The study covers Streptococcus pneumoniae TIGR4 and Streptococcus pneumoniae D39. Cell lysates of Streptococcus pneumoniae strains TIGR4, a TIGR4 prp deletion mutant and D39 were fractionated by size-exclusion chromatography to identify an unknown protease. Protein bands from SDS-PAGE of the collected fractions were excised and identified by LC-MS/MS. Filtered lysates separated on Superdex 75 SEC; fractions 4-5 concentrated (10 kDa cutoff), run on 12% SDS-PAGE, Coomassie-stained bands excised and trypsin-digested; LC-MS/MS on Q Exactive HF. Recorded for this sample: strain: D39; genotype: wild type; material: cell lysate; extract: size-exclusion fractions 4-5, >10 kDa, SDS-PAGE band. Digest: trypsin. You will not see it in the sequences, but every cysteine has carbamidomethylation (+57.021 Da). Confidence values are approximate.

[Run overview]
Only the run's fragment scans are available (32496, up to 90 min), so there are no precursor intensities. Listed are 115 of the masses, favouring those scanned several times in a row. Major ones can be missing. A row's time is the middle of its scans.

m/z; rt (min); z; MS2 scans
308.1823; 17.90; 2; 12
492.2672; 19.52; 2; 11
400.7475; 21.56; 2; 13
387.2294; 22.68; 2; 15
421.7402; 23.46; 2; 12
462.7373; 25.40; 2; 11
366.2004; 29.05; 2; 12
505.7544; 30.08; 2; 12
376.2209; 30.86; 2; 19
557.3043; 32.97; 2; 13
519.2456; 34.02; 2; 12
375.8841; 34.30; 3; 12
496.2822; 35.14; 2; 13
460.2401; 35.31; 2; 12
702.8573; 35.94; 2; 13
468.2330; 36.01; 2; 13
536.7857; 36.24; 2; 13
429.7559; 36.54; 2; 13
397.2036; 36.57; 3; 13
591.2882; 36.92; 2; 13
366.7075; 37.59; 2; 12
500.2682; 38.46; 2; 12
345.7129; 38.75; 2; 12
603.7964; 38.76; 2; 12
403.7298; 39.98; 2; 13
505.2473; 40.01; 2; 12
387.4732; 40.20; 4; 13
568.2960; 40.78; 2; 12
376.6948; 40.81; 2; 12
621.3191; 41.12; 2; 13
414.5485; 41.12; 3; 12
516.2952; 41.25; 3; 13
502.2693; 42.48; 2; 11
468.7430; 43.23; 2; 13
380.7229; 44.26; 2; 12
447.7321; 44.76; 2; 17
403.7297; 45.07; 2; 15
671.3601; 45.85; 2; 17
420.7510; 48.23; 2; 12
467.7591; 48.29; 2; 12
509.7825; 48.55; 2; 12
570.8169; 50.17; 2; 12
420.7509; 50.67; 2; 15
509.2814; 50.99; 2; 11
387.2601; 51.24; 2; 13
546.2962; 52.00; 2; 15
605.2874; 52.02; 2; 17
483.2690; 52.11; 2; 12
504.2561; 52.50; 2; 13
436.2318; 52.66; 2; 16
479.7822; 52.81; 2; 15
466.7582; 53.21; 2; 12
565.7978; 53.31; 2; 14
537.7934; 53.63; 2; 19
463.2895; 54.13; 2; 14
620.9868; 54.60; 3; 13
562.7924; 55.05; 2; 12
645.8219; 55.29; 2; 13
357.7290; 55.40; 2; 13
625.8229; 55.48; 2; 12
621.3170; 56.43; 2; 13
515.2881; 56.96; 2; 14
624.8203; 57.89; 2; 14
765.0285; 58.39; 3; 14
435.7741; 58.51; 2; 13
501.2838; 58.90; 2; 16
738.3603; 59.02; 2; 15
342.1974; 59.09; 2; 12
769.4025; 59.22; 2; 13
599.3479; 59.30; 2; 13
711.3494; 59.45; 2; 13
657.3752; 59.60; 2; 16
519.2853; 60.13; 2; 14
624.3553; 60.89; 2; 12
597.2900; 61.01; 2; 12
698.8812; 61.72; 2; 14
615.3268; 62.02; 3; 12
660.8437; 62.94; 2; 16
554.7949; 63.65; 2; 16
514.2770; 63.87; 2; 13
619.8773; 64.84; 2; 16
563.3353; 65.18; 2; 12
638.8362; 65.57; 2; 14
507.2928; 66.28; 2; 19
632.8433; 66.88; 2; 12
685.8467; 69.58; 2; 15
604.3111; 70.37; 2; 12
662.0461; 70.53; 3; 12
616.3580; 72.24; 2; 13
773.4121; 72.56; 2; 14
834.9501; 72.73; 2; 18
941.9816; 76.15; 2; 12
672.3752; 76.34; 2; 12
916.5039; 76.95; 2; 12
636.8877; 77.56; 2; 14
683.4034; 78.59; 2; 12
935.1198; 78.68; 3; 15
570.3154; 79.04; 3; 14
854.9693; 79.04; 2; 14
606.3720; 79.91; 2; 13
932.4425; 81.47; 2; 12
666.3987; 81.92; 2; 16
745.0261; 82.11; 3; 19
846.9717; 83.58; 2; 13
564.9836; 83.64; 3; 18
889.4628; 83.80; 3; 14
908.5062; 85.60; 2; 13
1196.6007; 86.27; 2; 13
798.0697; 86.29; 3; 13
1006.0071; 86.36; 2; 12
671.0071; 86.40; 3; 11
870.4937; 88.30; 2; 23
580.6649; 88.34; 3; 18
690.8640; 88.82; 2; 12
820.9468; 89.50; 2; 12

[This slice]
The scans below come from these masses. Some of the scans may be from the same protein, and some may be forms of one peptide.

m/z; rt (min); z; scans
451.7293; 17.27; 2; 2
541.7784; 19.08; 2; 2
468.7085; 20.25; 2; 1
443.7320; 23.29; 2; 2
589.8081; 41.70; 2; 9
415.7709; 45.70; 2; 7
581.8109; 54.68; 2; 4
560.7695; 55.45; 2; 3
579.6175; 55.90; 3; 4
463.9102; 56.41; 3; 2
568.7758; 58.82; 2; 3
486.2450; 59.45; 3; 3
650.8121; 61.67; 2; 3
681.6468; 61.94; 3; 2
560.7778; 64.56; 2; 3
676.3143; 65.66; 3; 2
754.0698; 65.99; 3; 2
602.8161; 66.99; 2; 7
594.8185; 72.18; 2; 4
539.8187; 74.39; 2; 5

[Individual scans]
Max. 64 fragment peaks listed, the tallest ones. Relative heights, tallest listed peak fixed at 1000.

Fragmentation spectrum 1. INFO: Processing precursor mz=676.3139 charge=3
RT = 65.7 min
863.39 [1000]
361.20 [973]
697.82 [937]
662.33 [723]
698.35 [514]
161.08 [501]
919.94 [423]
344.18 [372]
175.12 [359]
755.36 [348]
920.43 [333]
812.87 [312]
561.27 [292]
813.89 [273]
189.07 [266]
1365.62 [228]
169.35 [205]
Match: GMITDDERYNAVTAEWR (0.99)
Matched peaks: 161.08 [a2] | 175.12 [y1] | 189.07 [b2] | 344.18 [y2-NH3] | 361.20 [y2] | 561.27 [y4] | 662.33 [y5] | 755.36 [y12++] | 812.87 [y13++] | 863.39 [y14++] | 919.94 [y15++] | 1365.62 [b12]

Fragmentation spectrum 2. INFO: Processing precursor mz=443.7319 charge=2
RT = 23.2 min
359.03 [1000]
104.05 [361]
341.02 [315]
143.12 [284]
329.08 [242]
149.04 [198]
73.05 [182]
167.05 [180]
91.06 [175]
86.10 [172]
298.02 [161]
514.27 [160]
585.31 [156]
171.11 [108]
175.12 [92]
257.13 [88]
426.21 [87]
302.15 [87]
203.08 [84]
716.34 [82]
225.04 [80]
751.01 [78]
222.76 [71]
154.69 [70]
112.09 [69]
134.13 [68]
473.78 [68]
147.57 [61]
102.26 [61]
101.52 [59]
Match: GLMAAPNGR (0.99)
Matched peaks: 86.10 [L/I immonium] | 104.05 [M immonium] | 112.09 [R-NH3 immonium] | 143.12 [a2] | 171.11 [b2] | 175.12 [y1] | 302.15 [b3] | 426.21 [b5-H2O] | 514.27 [y5] | 585.31 [y6] | 716.34 [y7]

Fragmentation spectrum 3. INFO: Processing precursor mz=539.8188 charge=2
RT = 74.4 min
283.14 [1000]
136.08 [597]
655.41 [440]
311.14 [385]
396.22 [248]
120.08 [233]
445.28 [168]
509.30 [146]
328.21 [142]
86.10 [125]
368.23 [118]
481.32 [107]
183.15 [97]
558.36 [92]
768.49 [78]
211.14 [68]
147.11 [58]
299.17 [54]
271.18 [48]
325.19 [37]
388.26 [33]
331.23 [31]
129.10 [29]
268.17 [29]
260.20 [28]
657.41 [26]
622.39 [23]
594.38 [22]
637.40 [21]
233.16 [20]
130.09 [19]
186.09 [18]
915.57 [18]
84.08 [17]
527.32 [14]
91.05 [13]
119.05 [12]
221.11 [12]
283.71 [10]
Match: YFLPLGGAIK (0.99)
Matched peaks: 84.08 [K-NH3 immonium] | 86.10 [L/I immonium] | 120.08 [F immonium] | 129.10 [y1-H2O] | 130.09 [y1-NH3] | 136.08 [Y immonium] | 147.11 [y1] | 183.15 [int. LP-CO] | 186.09 [int. GGA] | 211.14 [int. LP] | 260.20 [y2] | 268.17 [int. PLG] | 283.14 [a2] | 299.17 [int. LGGA] | 311.14 [b2] | 325.19 [int. PLGG] | 328.21 [y7++] | 331.23 [y3] | 388.26 [y4] | 396.22 [a3] | 445.28 [y5] | 509.30 [int. PLGGAI] | 558.36 [y6] | 655.41 [y7] | 768.49 [y8] | 915.57 [y9]

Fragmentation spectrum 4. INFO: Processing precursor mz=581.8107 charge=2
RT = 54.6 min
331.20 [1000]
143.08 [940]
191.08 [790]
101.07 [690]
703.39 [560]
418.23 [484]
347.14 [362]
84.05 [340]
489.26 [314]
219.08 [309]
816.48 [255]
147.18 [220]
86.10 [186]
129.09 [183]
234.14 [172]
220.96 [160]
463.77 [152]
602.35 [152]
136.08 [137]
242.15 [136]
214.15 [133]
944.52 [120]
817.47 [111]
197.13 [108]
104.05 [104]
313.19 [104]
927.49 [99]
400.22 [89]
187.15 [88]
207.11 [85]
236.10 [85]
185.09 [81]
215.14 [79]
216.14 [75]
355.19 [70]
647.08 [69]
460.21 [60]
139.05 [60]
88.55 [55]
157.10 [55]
Match: SMQITLASPSK (0.99)
Matched peaks: 86.10 [L/I immonium] | 101.07 [Q immonium] | 104.05 [M immonium] | 185.09 [int. SP] | 187.15 [int. IT-CO] | 191.08 [a2] | 197.13 [int. IT-H2O] | 214.15 [int. QI-CO] | 215.14 [int. IT] | 219.08 [b2] | 234.14 [y2] | 242.15 [int. QI] | 313.19 [y3-H2O] | 331.20 [y3] | 347.14 [b3] | 400.22 [y4-H2O] | 418.23 [y4] | 463.77 [y9-H2O++] | 489.26 [y5] | 602.35 [y6] | 703.39 [y7] | 816.48 [y8]

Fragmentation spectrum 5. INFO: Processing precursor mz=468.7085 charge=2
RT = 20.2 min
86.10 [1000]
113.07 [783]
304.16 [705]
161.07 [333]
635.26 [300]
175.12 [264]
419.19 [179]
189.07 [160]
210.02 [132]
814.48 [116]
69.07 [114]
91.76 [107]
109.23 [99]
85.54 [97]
Match: GMITDDER (0.99)
Matched peaks: 86.10 [L/I immonium] | 161.07 [a2] | 175.12 [y1] | 189.07 [b2] | 304.16 [y2] | 419.19 [y3] | 635.26 [y5]

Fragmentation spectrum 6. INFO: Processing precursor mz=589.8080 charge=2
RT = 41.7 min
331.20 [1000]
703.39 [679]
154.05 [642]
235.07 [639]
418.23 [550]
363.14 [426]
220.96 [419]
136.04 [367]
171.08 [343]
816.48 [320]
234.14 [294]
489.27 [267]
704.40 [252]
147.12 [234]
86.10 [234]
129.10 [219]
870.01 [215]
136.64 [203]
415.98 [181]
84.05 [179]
Relative to scan 4, this peptide measures about 15.99 Da heavier. Recurring here: that scan's y2, y3, y4, y5, y7 and y8. Moved by the same mass: scan 4's b2 to 235.07, b3 to 363.14.
Match: SM(+15.99)QITLASPSK (0.99)
Matched peaks: 84.05 [Q-NH3 immonium] | 86.10 [L/I immonium] | 129.10 [y1-H2O] | 147.12 [y1] | 171.08 [b2-CH4SO] | 234.14 [y2] | 235.07 [b2] | 331.20 [y3] | 363.14 [b3] | 418.23 [y4] | 489.27 [y5] | 703.39 [y7] | 816.48 [y8]

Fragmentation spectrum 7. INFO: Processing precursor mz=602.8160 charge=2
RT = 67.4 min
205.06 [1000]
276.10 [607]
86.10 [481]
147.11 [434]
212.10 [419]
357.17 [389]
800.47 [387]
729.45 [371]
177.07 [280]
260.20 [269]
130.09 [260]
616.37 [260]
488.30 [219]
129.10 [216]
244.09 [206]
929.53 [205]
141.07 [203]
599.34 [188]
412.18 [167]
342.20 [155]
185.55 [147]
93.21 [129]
Match: M(+15.99)GAEAIQDLLK (0.99)
Matched peaks: 86.10 [L/I immonium] | 129.10 [y1-H2O] | 130.09 [y1-NH3] | 141.07 [b2-CH4SO] | 147.11 [y1] | 177.07 [a2] | 205.06 [b2] | 212.10 [b3-CH4SO] | 244.09 [int. QD] | 260.20 [y2] | 276.10 [b3] | 342.20 [int. DLL] | 488.30 [y4] | 599.34 [y5-NH3] | 616.37 [y5] | 729.45 [y6] | 929.53 [y8]

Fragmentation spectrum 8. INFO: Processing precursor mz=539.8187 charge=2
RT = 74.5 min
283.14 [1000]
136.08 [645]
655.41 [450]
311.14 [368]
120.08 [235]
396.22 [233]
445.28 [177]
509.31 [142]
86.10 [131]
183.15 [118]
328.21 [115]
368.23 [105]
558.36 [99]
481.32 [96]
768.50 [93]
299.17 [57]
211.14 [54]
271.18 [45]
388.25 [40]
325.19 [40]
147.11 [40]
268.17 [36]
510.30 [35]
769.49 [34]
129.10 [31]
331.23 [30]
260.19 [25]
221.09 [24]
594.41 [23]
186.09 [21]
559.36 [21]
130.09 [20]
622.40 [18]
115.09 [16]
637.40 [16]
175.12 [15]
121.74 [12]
Same precursor as scan 3 and at about the same time. Recurring here: that scan's y2, y3, y4, y5, y6, y7, y7++ and y8.
Match: YFLPLGGAIK (0.99)
Matched peaks: 86.10 [L/I immonium] | 120.08 [F immonium] | 129.10 [y1-H2O] | 130.09 [y1-NH3] | 136.08 [Y immonium] | 147.11 [y1] | 183.15 [int. LP-CO] | 186.09 [int. GGA] | 211.14 [int. LP] | 260.19 [y2] | 268.17 [int. PLG] | 283.14 [a2] | 299.17 [int. LGGA] | 311.14 [b2] | 325.19 [int. PLGG] | 328.21 [y7++] | 331.23 [y3] | 388.25 [y4] | 396.22 [a3] | 445.28 [y5] | 509.31 [int. PLGGAI] | 558.36 [y6] | 655.41 [y7] | 768.50 [y8]

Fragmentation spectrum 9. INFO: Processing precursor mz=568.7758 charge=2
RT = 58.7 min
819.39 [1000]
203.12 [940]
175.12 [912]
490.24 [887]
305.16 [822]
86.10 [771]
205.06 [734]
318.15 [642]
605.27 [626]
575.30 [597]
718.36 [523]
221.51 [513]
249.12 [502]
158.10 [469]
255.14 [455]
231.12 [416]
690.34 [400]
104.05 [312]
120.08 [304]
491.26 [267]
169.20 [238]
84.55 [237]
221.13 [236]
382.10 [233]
Match: M(+15.99)GLTLDMSPR (0.99)
Matched peaks: 86.10 [L/I immonium] | 104.05 [M immonium] | 175.12 [y1] | 205.06 [b2] | 255.14 [y2-NH3] | 318.15 [b3] | 490.24 [y4] | 605.27 [y5] | 718.36 [y6] | 819.39 [y7]

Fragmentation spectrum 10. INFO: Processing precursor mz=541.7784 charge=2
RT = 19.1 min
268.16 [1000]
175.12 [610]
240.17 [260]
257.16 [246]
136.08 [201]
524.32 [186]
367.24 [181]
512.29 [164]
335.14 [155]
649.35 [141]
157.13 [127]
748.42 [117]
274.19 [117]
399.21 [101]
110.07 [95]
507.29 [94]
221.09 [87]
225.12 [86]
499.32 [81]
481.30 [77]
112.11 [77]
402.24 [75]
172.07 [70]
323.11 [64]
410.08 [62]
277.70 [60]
Match: NGYVHLHSR (0.99)
Matched peaks: 110.07 [H immonium] | 136.08 [Y immonium] | 172.07 [b2] | 175.12 [y1] | 335.14 [b3] | 399.21 [y3] | 512.29 [y4] | 649.35 [y5] | 748.42 [y6]

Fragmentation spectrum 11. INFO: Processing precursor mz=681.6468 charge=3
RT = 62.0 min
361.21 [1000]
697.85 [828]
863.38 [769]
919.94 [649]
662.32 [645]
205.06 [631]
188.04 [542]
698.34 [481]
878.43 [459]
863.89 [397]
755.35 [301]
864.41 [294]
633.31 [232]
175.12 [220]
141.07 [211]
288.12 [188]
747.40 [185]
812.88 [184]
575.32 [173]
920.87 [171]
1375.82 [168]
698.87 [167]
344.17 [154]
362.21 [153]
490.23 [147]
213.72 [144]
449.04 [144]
Against scan 1, this peptide measures about 16.00 Da heavier. The peaks in common include scan 1's y1, y5, y12++, y13++ and y15++. Shifted by that mass: that scan's b2 to 205.06.
Match: GM(+15.99)ITDDERYNAVTAEWR (0.90)
Matched peaks: 141.07 [b2-CH4SO] | 175.12 [y1] | 205.06 [b2] | 344.17 [y2-NH3] | 633.31 [y10++] | 662.32 [y5] | 697.85 [y11++] | 755.35 [y12++] | 812.88 [y13++] | 919.94 [y15++]

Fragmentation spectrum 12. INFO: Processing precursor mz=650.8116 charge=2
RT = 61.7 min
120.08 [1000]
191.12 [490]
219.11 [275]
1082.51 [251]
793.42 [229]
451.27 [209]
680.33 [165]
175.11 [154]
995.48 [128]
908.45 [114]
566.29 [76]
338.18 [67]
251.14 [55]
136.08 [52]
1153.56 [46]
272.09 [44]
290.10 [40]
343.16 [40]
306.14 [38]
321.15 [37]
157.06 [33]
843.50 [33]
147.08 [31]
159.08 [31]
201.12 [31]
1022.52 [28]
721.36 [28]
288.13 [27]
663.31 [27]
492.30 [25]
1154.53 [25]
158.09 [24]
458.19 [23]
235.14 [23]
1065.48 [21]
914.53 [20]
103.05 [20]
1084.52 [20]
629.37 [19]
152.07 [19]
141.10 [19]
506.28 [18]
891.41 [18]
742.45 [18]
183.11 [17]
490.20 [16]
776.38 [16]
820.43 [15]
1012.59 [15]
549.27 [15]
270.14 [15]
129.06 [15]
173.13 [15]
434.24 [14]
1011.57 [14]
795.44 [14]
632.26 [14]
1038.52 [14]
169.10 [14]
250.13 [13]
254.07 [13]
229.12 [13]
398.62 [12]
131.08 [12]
Match: FASSDLNDLYR (0.99)
Matched peaks: 120.08 [F immonium] | 131.08 [int. AS-CO] | 136.08 [Y immonium] | 158.09 [y1-NH3] | 159.08 [int. AS] | 191.12 [a2] | 219.11 [b2] | 272.09 [int. SSD-H2O] | 288.13 [b3-H2O] | 290.10 [int. SSD] | 306.14 [b3] | 321.15 [y2-NH3] | 338.18 [y2] | 343.16 [int. DLN] | 434.24 [y3-NH3] | 451.27 [y3] | 490.20 [b5-H2O] | 549.27 [y4-NH3] | 566.29 [y4] | 663.31 [y5-NH3] | 680.33 [y5] | 793.42 [y6] | 891.41 [y7-NH3] | 908.45 [y7] | 995.48 [y8] | 1065.48 [y9-NH3] | 1082.51 [y9] | 1153.56 [y10]

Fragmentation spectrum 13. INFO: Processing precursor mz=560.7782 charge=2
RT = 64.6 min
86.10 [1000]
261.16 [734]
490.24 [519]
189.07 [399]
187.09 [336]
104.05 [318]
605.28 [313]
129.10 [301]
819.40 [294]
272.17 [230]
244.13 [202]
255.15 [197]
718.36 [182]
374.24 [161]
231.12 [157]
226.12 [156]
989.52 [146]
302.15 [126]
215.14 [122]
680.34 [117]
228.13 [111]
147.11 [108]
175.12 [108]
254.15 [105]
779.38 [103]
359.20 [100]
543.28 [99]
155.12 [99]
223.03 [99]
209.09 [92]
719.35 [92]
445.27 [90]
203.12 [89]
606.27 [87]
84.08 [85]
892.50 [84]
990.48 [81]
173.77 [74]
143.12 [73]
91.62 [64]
Compared with scan 9, the neutral mass is about 16.00 Da lighter. The peaks in common include scan 9's y1, y4, y5, y6 and y7. Moved by the same mass: that scan's b2 to 189.07, b3 to 302.15.
Match: MGLTLDMSPR (0.99)
Matched peaks: 86.10 [L/I immonium] | 104.05 [M immonium] | 175.12 [y1] | 189.07 [b2] | 215.14 [int. LT] | 255.15 [y2-NH3] | 272.17 [y2] | 302.15 [b3] | 359.20 [y3] | 490.24 [y4] | 605.28 [y5] | 718.36 [y6] | 819.40 [y7] | 989.52 [y9]

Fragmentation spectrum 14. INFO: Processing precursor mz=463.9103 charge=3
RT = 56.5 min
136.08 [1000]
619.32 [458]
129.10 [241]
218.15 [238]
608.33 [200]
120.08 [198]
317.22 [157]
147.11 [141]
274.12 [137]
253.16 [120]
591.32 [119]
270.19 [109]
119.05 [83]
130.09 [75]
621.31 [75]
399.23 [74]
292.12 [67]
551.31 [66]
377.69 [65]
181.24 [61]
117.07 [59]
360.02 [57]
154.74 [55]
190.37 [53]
Match: LREYGYGSFVAK (0.99)
Matched peaks: 120.08 [F immonium] | 129.10 [y1-H2O] | 130.09 [y1-NH3] | 136.08 [Y immonium] | 147.11 [y1] | 218.15 [y2] | 253.16 [b2-NH3] | 270.19 [b2] | 274.12 [int. GSF-H2O] | 292.12 [int. GSF] | 317.22 [y3] | 377.69 [y7-NH3++] | 399.23 [b3] | 551.31 [y5] | 591.32 [y6-NH3] | 608.33 [y6] | 619.32 [b5]

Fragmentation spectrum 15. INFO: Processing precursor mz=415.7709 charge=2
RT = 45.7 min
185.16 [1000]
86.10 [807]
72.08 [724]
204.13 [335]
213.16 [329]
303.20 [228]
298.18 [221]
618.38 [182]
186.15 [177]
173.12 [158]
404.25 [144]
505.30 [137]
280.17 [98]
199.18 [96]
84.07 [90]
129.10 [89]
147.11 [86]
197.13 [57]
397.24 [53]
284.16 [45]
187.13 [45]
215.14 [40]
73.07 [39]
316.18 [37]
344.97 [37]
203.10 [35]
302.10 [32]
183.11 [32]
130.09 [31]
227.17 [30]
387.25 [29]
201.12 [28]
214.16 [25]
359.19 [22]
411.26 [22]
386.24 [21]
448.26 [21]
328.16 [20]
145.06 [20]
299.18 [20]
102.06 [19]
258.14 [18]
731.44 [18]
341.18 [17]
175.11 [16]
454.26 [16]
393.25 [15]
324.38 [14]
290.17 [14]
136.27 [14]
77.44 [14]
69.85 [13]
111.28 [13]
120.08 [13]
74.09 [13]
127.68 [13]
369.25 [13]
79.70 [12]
Match: VLLTTVGK (0.99)
Matched peaks: 72.08 [V immonium] | 86.10 [L/I immonium] | 129.10 [y1-H2O] | 130.09 [y1-NH3] | 147.11 [y1] | 183.11 [int. TV-H2O] | 197.13 [int. LT-H2O] | 199.18 [int. LL-CO] | 201.12 [int. TV] | 203.10 [int. TT] | 204.13 [y2] | 215.14 [int. LT] | 227.17 [int. LL] | 258.14 [int. TVG] | 303.20 [y3] | 386.24 [y4-H2O] | 404.25 [y4] | 505.30 [y5] | 618.38 [y6]

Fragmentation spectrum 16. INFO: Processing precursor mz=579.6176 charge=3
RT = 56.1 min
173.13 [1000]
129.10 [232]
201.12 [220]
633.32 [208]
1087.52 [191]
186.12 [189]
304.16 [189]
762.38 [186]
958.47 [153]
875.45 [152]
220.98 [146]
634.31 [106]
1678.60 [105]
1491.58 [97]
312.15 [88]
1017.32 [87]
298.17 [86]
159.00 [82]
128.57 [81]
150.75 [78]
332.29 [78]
Match: SIAEGKEM(+15.99)IESLEER (0.90)
Matched peaks: 173.13 [a2] | 186.12 [int. GK] | 201.12 [b2] | 304.16 [y2] | 633.32 [y5] | 762.38 [y6] | 875.45 [y7] | 958.47 [b9-NH3] | 1087.52 [y9-CH4SO]

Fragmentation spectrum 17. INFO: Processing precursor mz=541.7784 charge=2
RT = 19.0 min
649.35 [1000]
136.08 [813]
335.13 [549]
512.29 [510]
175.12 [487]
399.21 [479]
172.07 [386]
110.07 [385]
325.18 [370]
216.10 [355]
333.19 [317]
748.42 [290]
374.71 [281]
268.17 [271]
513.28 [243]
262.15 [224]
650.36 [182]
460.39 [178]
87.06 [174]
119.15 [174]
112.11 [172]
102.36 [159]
Same precursor as scan 10 and at about the same time. Shared peaks include that scan's b2, b3, y1, y3, y4, y5 and y6.
Match: NGYVHLHSR (0.99)
Matched peaks: 87.06 [a1] | 110.07 [H immonium] | 136.08 [Y immonium] | 172.07 [b2] | 175.12 [y1] | 262.15 [y2] | 325.18 [y5++] | 335.13 [b3] | 374.71 [y6++] | 399.21 [y3] | 512.29 [y4] | 513.28 [int. YVHL] | 649.35 [y5] | 748.42 [y6]

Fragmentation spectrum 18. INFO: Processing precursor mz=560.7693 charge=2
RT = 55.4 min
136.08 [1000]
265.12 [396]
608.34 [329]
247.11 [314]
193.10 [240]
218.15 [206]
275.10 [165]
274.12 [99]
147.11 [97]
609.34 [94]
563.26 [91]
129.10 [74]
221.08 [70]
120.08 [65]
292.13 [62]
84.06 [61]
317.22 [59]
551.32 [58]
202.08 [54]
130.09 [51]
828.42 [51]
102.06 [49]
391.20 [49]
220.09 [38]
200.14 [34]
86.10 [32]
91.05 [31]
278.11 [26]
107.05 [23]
Against scan 14, this peptide measures about 269.19 Da lighter. Shared peaks include that scan's y1, y2, y3, y5 and y6.
Match: EYGYGSFVAK (0.99)
Matched peaks: 102.06 [a1] | 120.08 [F immonium] | 129.10 [y1-H2O] | 130.09 [y1-NH3] | 136.08 [Y immonium] | 147.11 [y1] | 200.14 [y2-H2O] | 218.15 [y2] | 265.12 [a2] | 274.12 [int. GSF-H2O] | 275.10 [b2-H2O] | 292.13 [int. GSF] | 317.22 [y3] | 551.32 [y5] | 608.34 [y6] | 828.42 [y8]

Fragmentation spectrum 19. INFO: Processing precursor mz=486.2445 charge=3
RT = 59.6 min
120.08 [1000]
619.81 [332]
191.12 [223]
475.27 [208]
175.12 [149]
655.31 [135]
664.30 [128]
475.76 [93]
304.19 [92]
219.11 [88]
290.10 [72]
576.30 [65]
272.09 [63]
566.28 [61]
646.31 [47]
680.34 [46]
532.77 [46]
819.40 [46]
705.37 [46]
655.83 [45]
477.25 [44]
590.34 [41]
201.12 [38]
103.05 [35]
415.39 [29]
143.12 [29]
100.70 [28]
Match: FASSDLNDLYRR (0.90)
Matched peaks: 120.08 [F immonium] | 175.12 [y1] | 191.12 [a2] | 219.11 [b2] | 272.09 [int. SSD-H2O] | 290.10 [int. SSD] | 304.19 [y4++] | 475.27 [y7++] | 590.34 [y4-NH3] | 619.81 [y10++] | 705.37 [y5-NH3]

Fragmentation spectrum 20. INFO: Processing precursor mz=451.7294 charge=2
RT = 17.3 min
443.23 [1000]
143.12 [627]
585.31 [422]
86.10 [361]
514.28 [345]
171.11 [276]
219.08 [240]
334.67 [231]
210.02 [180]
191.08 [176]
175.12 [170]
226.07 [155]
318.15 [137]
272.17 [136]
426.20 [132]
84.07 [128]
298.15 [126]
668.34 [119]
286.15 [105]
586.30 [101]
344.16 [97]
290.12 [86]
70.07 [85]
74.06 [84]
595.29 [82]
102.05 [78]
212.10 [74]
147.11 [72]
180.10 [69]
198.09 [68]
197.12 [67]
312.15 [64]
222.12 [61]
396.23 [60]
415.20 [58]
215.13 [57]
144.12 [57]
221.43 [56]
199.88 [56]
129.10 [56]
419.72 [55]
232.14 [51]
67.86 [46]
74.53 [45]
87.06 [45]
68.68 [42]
Against scan 2, this peptide measures about 16.00 Da heavier. The peaks in common include that scan's b2, y1, y5 and y6. Moved by the same mass: scan 2's b3 to 318.15.
Match: GLM(+15.99)AAPNGR (0.99)
Matched peaks: 70.07 [P immonium] | 86.10 [L/I immonium] | 143.12 [a2] | 171.11 [b2] | 175.12 [y1] | 222.12 [y4++] | 232.14 [y2] | 318.15 [b3] | 426.20 [y4-NH3] | 443.23 [y4] | 514.28 [y5] | 585.31 [y6] | 668.34 [y7-CH4SO]

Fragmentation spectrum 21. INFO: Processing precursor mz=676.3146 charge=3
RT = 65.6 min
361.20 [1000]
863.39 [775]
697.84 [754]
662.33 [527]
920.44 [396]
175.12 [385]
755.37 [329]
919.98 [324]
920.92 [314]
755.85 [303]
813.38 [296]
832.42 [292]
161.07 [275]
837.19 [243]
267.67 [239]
Same precursor as scan 1 and at about the same time. The peaks in common include that scan's y1, y2, y5, y12++ and y14++.
Match: GMITDDERYNAVTAEWR (0.90)
Matched peaks: 161.07 [a2] | 175.12 [y1] | 361.20 [y2] | 662.33 [y5] | 697.84 [y11++] | 755.37 [y12++] | 832.42 [y7] | 863.39 [y14++]

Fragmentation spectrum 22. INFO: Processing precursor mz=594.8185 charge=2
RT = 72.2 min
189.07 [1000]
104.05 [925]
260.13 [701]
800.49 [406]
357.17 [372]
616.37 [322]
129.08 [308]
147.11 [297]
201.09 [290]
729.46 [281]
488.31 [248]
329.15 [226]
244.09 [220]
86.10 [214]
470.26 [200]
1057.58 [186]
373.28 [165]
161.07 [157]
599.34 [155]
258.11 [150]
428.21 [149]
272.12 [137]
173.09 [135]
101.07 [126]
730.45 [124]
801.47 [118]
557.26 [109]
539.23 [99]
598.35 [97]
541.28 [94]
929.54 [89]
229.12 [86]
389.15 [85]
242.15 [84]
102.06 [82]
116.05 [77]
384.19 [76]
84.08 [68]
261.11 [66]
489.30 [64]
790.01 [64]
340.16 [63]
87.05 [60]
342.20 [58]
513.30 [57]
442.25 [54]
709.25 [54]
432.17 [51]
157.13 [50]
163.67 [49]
Against scan 7, the neutral mass is about 16.00 Da lighter. Recurring here: that scan's y1, y4, y5, y6 and y8. Moved by the same mass: that scan's b2 to 189.07.
Match: MGAEAIQDLLK (0.99)
Matched peaks: 84.08 [K-NH3 immonium] | 86.10 [L/I immonium] | 101.07 [Q immonium] | 102.06 [E immonium] | 104.05 [M immonium] | 147.11 [y1] | 161.07 [a2] | 189.07 [b2] | 201.09 [int. AE] | 229.12 [int. DL] | 242.15 [int. IQ] | 244.09 [int. QD] | 258.11 [int. GAE] | 272.12 [int. AEA] | 329.15 [int. GAEA] | 342.20 [int. DLL] | 357.17 [int. IQD] | 373.28 [y3] | 389.15 [b4] | 428.21 [int. AIQD] | 470.26 [int. IQDL] | 488.31 [y4] | 598.35 [y5-H2O] | 599.34 [y5-NH3] | 616.37 [y5] | 729.46 [y6] | 800.49 [y7] | 929.54 [y8] | 1057.58 [y10]

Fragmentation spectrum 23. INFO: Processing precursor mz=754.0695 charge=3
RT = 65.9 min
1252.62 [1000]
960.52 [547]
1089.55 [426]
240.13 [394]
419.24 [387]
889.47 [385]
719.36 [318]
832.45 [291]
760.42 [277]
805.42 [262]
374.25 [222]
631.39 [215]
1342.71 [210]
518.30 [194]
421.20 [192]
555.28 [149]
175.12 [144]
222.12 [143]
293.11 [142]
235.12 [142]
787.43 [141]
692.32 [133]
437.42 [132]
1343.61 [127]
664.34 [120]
Match: HPETGAVIIGPNELITEDKAR (0.90)
Matched peaks: 175.12 [y1] | 235.12 [b2] | 374.25 [y3] | 555.28 [int. PETGAV] | 664.34 [a7] | 692.32 [b7] | 719.36 [y6] | 805.42 [b8] | 832.45 [y7] | 1342.71 [y12]

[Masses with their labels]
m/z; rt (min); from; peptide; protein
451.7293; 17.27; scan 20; GLM(+15.99)AAPNGR; rpoC
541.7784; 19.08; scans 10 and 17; NGYVHLHSR; rpoC
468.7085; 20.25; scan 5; GMITDDER; rpoC
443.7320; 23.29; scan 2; GLMAAPNGR; rpoC
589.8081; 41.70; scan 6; SM(+15.99)QITLASPSK; rpoC
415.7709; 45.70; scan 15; VLLTTVGK; rpoC
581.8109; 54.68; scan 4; SMQITLASPSK; rpoC
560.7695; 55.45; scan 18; EYGYGSFVAK; rpoC
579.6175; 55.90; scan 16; SIAEGKEM(+15.99)IESLEER; rpoC
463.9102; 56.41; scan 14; LREYGYGSFVAK; rpoC
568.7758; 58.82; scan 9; M(+15.99)GLTLDMSPR; rpoC
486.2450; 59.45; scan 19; FASSDLNDLYRR; rpoC
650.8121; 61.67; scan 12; FASSDLNDLYR; rpoC
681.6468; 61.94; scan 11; GM(+15.99)ITDDERYNAVTAEWR; rpoC
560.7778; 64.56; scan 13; MGLTLDMSPR; rpoC
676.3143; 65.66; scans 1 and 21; GMITDDERYNAVTAEWR; rpoC
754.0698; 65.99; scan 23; HPETGAVIIGPNELITEDKAR; rpoC
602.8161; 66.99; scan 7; M(+15.99)GAEAIQDLLK; rpoC
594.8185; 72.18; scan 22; MGAEAIQDLLK; rpoC
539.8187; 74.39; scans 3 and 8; YFLPLGGAIK; rpoC

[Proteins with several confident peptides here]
- Scans 1, 2, 3, 4, 5, 6, 7, 8, 9, 10, 11, 12, 13, 14, 15, 16, 17, 18, 19, 20, 21, 22 and 23: 15 peptides of DNA-directed RNA polymerase subunit beta' (rpoC, Q04IK7). These scans cover residues 9-19, 114-123, 159-181, 250-261, 529-537, 557-564, 594-603, 690-706, 749-757, 828-842 and 854-874 of its 1225 residues.